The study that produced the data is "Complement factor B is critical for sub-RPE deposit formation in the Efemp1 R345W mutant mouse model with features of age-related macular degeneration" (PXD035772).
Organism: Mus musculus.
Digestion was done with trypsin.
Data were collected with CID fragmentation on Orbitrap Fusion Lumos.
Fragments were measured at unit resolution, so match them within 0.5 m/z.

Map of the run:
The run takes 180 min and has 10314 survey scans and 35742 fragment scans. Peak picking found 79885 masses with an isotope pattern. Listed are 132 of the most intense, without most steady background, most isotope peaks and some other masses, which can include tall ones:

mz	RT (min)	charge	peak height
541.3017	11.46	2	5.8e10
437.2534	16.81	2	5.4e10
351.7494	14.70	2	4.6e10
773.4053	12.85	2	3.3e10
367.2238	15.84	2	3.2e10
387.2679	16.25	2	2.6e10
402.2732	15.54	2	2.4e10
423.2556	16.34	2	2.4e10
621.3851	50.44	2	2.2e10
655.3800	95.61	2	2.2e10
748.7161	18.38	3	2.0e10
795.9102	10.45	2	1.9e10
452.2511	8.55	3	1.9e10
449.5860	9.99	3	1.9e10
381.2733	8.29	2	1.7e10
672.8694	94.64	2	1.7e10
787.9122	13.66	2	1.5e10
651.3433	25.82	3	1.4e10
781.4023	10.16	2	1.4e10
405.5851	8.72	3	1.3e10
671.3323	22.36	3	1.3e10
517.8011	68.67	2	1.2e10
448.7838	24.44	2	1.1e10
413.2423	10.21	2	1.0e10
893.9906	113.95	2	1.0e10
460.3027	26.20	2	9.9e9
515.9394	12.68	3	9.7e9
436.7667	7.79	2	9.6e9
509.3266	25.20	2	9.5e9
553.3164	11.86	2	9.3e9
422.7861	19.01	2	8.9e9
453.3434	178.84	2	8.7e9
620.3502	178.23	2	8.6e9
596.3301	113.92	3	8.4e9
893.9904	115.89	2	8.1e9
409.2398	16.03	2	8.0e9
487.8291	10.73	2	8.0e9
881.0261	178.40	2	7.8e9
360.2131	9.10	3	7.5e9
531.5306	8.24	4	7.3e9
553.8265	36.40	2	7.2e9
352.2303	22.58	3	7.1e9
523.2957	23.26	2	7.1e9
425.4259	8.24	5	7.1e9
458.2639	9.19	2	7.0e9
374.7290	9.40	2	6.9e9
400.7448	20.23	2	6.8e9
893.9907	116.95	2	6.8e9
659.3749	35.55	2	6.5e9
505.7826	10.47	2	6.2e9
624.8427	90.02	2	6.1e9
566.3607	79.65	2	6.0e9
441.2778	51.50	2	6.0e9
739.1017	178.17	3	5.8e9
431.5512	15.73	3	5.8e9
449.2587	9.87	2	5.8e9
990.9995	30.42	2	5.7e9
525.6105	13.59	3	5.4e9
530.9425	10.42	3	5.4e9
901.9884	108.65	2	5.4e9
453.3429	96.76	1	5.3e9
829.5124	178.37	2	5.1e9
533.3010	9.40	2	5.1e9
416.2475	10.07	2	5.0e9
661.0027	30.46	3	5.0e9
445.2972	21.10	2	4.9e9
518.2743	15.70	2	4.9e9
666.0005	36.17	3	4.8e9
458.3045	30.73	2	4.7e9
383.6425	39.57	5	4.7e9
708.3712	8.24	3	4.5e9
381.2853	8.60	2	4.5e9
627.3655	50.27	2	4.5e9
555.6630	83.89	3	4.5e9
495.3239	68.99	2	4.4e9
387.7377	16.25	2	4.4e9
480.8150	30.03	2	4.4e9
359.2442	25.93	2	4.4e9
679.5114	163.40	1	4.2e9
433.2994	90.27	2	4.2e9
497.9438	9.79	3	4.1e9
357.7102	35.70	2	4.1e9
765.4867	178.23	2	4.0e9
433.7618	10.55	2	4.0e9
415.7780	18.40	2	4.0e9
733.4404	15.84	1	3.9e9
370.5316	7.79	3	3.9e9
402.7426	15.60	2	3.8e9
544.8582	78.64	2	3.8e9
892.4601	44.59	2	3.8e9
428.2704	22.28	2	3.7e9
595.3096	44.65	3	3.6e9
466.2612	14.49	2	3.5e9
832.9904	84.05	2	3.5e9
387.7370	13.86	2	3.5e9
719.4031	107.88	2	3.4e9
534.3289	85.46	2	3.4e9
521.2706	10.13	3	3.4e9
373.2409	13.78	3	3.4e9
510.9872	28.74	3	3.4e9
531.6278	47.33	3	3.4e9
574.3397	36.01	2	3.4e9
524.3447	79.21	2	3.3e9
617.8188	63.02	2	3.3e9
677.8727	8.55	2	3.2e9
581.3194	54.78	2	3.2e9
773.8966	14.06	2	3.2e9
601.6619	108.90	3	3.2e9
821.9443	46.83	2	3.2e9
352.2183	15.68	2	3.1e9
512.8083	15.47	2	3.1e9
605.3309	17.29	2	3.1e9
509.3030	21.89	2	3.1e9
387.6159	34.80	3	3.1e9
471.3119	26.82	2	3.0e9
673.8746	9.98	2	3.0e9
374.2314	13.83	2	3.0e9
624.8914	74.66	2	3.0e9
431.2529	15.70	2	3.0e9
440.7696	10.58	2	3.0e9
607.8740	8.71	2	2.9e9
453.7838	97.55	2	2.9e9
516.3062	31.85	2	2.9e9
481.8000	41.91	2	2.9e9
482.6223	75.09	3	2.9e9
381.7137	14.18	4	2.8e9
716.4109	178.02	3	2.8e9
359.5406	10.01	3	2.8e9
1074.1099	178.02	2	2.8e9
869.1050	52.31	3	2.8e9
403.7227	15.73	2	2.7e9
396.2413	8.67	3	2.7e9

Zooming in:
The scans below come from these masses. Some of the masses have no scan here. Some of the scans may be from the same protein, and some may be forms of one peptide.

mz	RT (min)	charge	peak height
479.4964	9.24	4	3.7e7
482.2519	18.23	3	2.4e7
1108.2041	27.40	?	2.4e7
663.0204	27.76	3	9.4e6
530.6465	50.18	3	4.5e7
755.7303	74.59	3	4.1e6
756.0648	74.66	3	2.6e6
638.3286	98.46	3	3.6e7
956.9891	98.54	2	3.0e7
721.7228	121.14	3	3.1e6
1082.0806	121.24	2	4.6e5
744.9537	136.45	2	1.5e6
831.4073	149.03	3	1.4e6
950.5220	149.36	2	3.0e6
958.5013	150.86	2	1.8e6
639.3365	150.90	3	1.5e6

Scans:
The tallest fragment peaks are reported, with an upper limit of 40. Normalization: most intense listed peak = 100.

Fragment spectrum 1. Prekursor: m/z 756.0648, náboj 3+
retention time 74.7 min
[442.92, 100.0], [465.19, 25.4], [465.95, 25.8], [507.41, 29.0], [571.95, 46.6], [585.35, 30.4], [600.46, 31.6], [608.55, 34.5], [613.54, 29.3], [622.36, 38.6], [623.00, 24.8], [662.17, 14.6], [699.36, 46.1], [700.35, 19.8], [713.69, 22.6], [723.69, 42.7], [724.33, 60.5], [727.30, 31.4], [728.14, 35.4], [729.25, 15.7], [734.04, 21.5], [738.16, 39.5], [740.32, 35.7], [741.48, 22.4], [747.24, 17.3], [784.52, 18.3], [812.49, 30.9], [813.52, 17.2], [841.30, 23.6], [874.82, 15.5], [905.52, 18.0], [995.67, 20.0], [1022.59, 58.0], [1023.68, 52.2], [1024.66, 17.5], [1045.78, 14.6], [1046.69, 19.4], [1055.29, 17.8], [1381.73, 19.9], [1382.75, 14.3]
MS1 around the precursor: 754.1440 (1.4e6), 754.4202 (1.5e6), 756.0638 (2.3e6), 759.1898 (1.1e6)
Best candidate: (+229.16)-RTGQPDEETPLLNGAGPGAR isolated at M+1
Est. probability: 90%
Source protein: H(+)/Cl(-) exchange transporter 7 (Clcn7, O70496)
Ion assignments:
y7	585.35
y8 +N	699.36
y9 +L	812.49
y11 +PL	1022.59
y14 +EET	1381.73
b6(2+)	442.92
b7(2+) +E	507.41
b8(2+) +E	571.95
b9(2+) +T	622.36
b11(2+) +PL	727.30
b13(2+) +LN	841.30
b7-H2O	995.67
y8 iso1	700.35
y9 iso1	813.52
y14 iso1	1382.75

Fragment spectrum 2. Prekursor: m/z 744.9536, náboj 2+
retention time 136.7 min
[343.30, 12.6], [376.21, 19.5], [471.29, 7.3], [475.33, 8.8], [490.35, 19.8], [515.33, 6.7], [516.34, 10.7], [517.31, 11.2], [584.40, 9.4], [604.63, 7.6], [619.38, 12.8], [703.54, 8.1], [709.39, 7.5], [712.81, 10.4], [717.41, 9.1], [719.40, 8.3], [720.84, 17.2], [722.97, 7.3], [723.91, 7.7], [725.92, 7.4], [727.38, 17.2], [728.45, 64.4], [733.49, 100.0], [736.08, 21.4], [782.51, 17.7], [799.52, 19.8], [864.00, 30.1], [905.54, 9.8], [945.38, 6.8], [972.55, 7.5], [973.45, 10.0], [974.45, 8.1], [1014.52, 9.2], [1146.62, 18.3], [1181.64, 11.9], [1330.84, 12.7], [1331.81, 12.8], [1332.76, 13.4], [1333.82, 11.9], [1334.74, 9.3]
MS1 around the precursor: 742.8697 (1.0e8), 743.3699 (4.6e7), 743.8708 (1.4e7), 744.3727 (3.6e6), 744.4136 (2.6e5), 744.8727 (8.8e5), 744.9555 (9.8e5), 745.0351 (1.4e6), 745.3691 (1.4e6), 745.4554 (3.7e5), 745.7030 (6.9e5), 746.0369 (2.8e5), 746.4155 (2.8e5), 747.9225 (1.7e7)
Best candidate: (+229.16)-LGALTAEEVK(+229.16)
Est. probability: 99%
Source protein: KRR1 small subunit processome component homolog (Krr1, Q8BGA5)
Ion assignments:
y1 +K(+229.16)	376.21
y2 +V	475.33
y4 +EE	733.49
y6 +TA	905.54
y9 +GAL	1146.62
b1 +(+229.16)-L	343.30
b3 +GA	471.29
b4 +L	584.40
b8	1014.52
a6	728.45
precursor-H2O(2+)	736.08

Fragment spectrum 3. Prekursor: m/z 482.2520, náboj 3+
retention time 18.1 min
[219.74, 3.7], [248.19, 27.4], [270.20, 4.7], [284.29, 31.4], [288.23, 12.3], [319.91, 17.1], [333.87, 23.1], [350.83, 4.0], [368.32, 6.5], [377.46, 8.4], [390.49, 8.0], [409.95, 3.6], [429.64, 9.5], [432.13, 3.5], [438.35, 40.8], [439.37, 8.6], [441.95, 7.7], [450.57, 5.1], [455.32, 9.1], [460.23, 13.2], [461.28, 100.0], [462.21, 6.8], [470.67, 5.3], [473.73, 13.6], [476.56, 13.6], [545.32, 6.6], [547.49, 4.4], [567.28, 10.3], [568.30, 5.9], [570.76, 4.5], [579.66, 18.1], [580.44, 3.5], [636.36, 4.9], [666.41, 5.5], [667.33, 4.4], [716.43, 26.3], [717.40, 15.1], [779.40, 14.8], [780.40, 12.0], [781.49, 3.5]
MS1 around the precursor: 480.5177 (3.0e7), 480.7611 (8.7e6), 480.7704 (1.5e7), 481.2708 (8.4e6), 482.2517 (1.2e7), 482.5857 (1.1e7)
Best candidate: (+229.16)-AHEVSM(+15.99)QELR
Est. probability: 98%
Source protein: Myosin-14 (Myh14, Q6URW6)
Ion assignments:
y2 +LR	288.23
y4 +QE	545.32
y6 +SM(+15.99)	779.40
y6(2+)	390.49
b2 +(+229.16)-AH	438.35
b2(2+)	219.74
b3 +E	567.28
b3(2+)	284.29
b4 +V	666.41
b4(2+)	333.87
b5(2+) +S	377.46
b8(2+) +M(+15.99)QE	579.66
y2-H2O	270.20
b5-H2O(2+)	368.32
precursor-H2O(3+)	476.56
b2 iso1	439.37

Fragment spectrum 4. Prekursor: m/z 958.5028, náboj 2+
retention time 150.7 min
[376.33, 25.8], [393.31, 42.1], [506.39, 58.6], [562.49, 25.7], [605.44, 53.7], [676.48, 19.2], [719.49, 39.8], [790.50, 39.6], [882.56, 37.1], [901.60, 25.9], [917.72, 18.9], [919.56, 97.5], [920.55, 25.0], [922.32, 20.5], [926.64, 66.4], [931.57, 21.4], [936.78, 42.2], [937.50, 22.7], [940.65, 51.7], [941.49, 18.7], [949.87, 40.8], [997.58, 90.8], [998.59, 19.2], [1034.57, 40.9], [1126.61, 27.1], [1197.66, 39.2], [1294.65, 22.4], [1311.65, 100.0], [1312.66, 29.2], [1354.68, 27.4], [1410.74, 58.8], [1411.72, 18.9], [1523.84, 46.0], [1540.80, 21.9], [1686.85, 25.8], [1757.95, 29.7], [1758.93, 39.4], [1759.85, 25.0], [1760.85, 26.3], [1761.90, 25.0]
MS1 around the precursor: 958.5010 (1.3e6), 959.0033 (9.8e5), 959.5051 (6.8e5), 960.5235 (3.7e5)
Best candidate: (+229.16)-YLVNYDENNWK(+229.16)
Est. probability: 99%
Source protein: Aminopeptidase N (Anpep, P97449)
Ion assignments:
y1 +K(+229.16)	376.33
y2 +W	562.49
y3 +N	676.48
y4 +N	790.50
y5 +E	919.56
y6 +D	1034.57
y7 +Y	1197.66
y8 +N	1311.65
y9 +V	1410.74
y10 +L	1523.84
b1 +(+229.16)-Y	393.31
b2 +L	506.39
b3 +V	605.44
b4 +N	719.49
b5 +Y	882.56
b6 +D	997.58
b7 +E	1126.61
b9 +NN	1354.68
b10 +W	1540.80
y5-H2O	901.60
y8-NH3	1294.65
precursor-H2O(2+)	949.87
y5 iso1	920.55
b6 iso1	998.59
y8 iso1	1312.66
y9 iso1	1411.72

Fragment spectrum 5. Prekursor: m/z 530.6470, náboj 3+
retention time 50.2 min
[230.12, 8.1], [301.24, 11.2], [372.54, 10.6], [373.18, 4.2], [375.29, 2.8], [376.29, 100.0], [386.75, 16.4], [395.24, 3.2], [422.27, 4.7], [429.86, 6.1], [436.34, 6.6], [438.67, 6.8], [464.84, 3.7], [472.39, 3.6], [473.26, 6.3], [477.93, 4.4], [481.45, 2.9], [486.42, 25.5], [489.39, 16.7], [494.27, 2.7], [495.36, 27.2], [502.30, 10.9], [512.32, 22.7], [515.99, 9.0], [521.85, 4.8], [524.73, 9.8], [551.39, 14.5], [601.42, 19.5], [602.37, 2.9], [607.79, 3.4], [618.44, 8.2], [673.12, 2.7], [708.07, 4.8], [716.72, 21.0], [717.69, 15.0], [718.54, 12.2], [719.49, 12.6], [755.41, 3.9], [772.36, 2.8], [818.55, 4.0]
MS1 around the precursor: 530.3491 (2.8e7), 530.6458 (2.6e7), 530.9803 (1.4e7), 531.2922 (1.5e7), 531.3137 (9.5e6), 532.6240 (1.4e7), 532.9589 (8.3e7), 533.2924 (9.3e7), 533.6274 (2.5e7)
Best candidate: (+229.16)-REQEVTELK(+229.16)
Est. probability: 99%
Source protein: Myosin-14 (Myh14, Q6URW6)
Ion assignments:
y1 +K(+229.16)	376.29
y2 +L	489.39
y3 +E	618.44
y4 +T	719.49
y5 +V	818.55
b4	772.36
b4(2+)	386.75
b5(2+) +V	436.34
b7(2+) +TE	551.39
b8(2+) +L	607.79
y2-NH3	472.39
y3-NH3	601.42
b4-NH3	755.41
b6-H2O(2+)	477.93
precursor-H2O(3+)	524.73
y3-NH3 iso1	602.37

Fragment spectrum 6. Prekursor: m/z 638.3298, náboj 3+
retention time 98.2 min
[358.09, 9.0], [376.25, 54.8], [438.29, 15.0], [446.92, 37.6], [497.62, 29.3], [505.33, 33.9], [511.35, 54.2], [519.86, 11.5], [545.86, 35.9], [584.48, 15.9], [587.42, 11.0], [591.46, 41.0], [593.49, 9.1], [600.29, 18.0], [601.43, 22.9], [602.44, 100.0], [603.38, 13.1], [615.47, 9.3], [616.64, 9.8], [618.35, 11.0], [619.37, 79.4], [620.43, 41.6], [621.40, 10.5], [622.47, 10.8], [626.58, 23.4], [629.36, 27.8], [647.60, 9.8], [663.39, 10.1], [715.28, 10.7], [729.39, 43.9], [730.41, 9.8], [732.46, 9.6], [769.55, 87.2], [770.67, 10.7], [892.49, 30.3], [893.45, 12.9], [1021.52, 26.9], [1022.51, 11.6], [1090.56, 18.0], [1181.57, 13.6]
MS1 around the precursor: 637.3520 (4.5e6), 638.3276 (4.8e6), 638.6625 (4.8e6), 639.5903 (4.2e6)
Best candidate: (+229.16)-SSPVEYEC(+57.02)INEK(+229.16)
Est. probability: 99%
Source protein: Copine-3 (Cpne3, Q8BT60)
Ion assignments:
y1 +K(+229.16)	376.25
y2 +E	505.33
y3 +N	619.37
y4 +I	732.46
b4	600.29
b5 +E	729.39
b6(2+) +Y	446.92
b8 +EC(+57.02)	1181.57
b8(2+)	591.46
b11(2+) +INE	769.55
y3-H2O	601.43
y6(2+) or b7(2+)	511.35
y5 or b6	892.49
y6 or b7	1021.52
y3 iso1	620.43
b5 iso1	730.41

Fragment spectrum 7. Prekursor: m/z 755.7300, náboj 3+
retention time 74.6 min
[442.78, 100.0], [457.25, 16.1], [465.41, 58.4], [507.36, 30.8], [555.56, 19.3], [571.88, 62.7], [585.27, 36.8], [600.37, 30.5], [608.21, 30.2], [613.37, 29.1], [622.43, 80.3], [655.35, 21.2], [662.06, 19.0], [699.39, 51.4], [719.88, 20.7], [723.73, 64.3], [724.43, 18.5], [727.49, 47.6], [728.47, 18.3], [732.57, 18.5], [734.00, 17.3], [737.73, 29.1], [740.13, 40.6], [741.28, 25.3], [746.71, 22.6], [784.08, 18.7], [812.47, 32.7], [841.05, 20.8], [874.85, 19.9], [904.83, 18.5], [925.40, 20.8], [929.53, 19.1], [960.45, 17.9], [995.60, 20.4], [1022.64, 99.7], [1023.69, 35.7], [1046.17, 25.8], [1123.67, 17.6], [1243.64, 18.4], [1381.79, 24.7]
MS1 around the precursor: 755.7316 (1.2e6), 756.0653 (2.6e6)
Best candidate: (+229.16)-RTGQPDEETPLLNGAGPGAR
Est. probability: 99%
Source protein: H(+)/Cl(-) exchange transporter 7 (Clcn7, O70496)
Ion assignments:
y5	457.25
y7 +GA	585.27
y8 +N	699.39
y9 +L	812.47
y11 +PL	1022.64
y12 +T	1123.67
y14 +EE	1381.79
b6(2+)	442.78
b7(2+) +E	507.36
b8(2+) +E	571.88
b9 +T	1243.64
b9(2+)	622.43
b11(2+) +PL	727.49
b12(2+) +L	784.08
b13(2+) +N	841.05
b15(2+) +GA	904.83
b19(2+)	1046.17
b4-NH3	655.35
b7-H2O	995.60
b10-H2O(2+)	662.06
y11 iso1	1023.69

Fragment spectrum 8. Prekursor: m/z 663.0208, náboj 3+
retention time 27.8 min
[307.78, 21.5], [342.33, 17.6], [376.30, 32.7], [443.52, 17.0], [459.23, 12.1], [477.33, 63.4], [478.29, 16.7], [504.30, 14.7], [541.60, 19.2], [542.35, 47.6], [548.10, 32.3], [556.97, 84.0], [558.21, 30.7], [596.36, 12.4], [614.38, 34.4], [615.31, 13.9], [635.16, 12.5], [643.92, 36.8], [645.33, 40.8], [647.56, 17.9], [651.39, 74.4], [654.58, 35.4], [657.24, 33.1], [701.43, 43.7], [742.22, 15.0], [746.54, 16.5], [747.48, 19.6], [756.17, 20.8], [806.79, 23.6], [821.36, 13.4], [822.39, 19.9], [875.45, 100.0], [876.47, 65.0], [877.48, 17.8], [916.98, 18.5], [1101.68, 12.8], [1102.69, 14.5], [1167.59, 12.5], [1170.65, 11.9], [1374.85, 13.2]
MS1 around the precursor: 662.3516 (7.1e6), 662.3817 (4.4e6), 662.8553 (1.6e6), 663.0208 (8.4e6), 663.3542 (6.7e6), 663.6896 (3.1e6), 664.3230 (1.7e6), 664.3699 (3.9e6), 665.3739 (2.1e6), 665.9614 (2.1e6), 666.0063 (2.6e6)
Best candidate: (+229.16)-QTVSTEPENASHTK(+229.16)
Est. probability: 99%
Source protein: Synaptotagmin-like protein 2 (Sytl2, Q99N50)
Ion assignments:
y1 +K(+229.16)	376.30
y2 +T	477.33
y3 +H	614.38
y3(2+)	307.78
y4 +S	701.43
y8(2+)	556.97
b2 +(+229.16)-QT	459.23
b4 +VS	645.33
b5 +T	746.54
b6 +E	875.45
b8 +PE	1101.68
b10(2+) +NA	643.92
y3-H2O	596.36
b8-H2O(2+)	542.35
b12(2+) or y12-H2O(2+)	756.17
precursor-H2O(3+)	657.24
y2 iso1	478.29
y3 iso1	615.31
b6 iso1	876.47

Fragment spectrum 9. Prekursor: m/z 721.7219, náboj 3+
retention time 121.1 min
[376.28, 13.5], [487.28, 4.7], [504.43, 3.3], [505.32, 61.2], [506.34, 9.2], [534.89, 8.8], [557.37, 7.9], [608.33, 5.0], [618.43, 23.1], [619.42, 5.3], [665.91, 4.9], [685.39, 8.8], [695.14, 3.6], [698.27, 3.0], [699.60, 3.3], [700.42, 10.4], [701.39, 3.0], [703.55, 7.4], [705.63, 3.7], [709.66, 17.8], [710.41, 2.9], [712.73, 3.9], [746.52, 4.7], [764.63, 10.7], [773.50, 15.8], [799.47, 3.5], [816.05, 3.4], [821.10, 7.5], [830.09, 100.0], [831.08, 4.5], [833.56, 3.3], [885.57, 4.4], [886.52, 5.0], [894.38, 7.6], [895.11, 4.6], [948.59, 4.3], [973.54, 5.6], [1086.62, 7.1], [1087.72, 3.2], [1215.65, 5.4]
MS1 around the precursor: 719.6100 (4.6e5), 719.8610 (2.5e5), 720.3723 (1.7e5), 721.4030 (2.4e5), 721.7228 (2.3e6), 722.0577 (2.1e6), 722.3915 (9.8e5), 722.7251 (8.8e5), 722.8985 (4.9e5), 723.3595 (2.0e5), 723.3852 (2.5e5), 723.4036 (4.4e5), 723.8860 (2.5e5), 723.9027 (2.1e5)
Best candidate: (+229.16)-DIVQNSSLEDSQIEK(+229.16)
Est. probability: 99%
Source protein: Cytochrome b-c1 complex subunit 1, mitochondrial (Uqcrc1, Q9CZ13)
Ion assignments:
y1 +K(+229.16)	376.28
y2 +E	505.32
y3 +I	618.43
y4 +Q	746.52
y5 +S	833.56
y6 +D	948.59
b3 +(+229.16)-DIV	557.37
b4 +Q	685.39
b5 +N	799.47
b6 +S	886.52
b7 +S	973.54
b8 +L	1086.62
b9 +E	1215.65
b9(2+)	608.33
b10(2+) +D	665.91
b11(2+) +S	709.66
b12(2+) +Q	773.50
b13(2+) +I	830.09
b14(2+) +E	894.38
b8-H2O(2+)	534.89
b11-H2O(2+)	700.42
b12-H2O(2+)	764.63
b13-H2O(2+)	821.10
b14-H2O(2+)	885.57
y2 iso1	506.34
y3 iso1	619.42
b8 iso1	1087.72

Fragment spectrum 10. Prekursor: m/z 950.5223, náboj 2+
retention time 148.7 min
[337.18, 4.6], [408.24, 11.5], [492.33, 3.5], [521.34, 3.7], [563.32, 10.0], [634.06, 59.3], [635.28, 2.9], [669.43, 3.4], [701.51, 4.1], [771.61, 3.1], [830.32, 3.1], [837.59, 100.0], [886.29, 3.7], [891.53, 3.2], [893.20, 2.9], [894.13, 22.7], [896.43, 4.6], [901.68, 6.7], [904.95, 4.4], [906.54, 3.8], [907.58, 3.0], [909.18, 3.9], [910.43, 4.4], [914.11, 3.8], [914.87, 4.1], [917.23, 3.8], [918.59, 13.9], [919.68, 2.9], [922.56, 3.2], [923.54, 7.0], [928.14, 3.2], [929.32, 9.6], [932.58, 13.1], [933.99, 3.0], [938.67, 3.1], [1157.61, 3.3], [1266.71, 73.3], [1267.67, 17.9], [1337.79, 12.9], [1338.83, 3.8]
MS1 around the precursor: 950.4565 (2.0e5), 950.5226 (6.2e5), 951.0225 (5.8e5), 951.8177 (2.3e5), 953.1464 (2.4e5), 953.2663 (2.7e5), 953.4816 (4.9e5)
Best candidate: (+42.01)-ALPPAAAPPGANEPLDK(+229.16)
Est. probability: 90%
Source protein: Eukaryotic translation initiation factor 4E type 3 (Eif4e3, Q9DBB5)
Ion assignments:
y4	701.51
y10	1266.71
y10(2+)	634.06
y11 +A	1337.79
y11(2+)	669.43
y15(2+)	837.59
y16(2+) +L	894.13
b5	492.33
b6 +A	563.32
b11-H2O	938.67
y10 iso1	1267.67
y11 iso1	1338.83

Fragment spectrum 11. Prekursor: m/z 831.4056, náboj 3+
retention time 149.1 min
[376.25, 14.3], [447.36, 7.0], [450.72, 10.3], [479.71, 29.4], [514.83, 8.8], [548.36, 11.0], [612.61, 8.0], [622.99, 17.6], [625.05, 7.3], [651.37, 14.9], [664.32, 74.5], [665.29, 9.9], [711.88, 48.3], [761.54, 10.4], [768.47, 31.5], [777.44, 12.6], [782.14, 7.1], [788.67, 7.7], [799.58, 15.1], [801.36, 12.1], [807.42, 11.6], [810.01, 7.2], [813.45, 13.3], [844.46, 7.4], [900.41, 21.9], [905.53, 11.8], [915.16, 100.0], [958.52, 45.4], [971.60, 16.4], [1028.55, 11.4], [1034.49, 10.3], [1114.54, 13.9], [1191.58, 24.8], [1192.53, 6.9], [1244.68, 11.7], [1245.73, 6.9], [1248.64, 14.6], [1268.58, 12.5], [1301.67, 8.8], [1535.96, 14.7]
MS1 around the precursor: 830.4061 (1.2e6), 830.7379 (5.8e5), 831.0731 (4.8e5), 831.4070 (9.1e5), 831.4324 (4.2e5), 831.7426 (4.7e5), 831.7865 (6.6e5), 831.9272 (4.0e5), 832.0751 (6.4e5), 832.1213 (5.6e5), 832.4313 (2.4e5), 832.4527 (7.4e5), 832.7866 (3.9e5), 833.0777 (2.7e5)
Best candidate: (+229.16)-DQC(+57.02)PAVAGYGPIEQLPDYNR
Est. probability: 99%
Source protein: Cytochrome b-c1 complex subunit 1, mitochondrial (Uqcrc1, Q9CZ13)
Ion assignments:
y5	664.32
y6 +L	777.44
y7 +Q	905.53
y8 +E	1034.49
y10 +PI	1244.68
y10(2+)	622.99
y11 +G	1301.67
y11(2+)	651.37
y13(2+) +GY	761.54
b5	801.36
b6 +V	900.41
b7 +A	971.60
b8 +G	1028.55
b8(2+)	514.83
b9 +Y	1191.58
b10 +G	1248.64
b10(2+)	625.05
b15(2+)	915.16
y14-NH3(2+)	788.67
y5 iso1	665.29
b9 iso1	1192.53
y10 iso1	1245.73

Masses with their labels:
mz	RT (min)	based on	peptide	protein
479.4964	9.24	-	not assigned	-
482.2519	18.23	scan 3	(+229.16)-AHEVSM(+15.99)QELR	Myh14
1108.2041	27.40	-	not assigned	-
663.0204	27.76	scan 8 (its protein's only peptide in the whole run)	(+229.16)-QTVSTEPENASHTK(+229.16)	Sytl2 (rests on one peptide)
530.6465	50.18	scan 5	(+229.16)-REQEVTELK(+229.16)	Myh14
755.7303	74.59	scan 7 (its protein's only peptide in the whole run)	(+229.16)-RTGQPDEETPLLNGAGPGAR	Clcn7 (rests on one peptide)
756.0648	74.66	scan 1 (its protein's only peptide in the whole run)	(+229.16)-RTGQPDEETPLLNGAGPGAR isolated at M+1	Clcn7 (rests on one peptide)
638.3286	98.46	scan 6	(+229.16)-SSPVEYEC(+57.02)INEK(+229.16)	Cpne3
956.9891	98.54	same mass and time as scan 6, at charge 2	(+229.16)-SSPVEYEC(+57.02)INEK(+229.16)	Cpne3
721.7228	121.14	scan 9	(+229.16)-DIVQNSSLEDSQIEK(+229.16)	Uqcrc1
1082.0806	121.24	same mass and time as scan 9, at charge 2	(+229.16)-DIVQNSSLEDSQIEK(+229.16)	Uqcrc1
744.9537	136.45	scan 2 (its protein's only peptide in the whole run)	(+229.16)-LGALTAEEVK(+229.16)	Krr1 (rests on one peptide)
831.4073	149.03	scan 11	(+229.16)-DQC(+57.02)PAVAGYGPIEQLPDYNR	Uqcrc1
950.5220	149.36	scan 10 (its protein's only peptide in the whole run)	(+42.01)-ALPPAAAPPGANEPLDK(+229.16)	Eif4e3 (rests on one peptide)
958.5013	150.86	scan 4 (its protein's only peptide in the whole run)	(+229.16)-YLVNYDENNWK(+229.16)	Anpep (rests on one peptide)
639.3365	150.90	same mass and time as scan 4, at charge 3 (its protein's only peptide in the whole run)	(+229.16)-YLVNYDENNWK(+229.16)	Anpep (rests on one peptide)

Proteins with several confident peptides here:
- Scans 3 and 5: 2 peptides of Myosin-14 (Myh14, Q6URW6). These scans cover residues 1193-1201 and 1210-1219 of its 2000 residues.
- Scans 9 and 11: 2 peptides of Cytochrome b-c1 complex subunit 1, mitochondrial (Uqcrc1, Q9CZ13). These scans cover residues 149-163 and 451-470 of its 480 residues.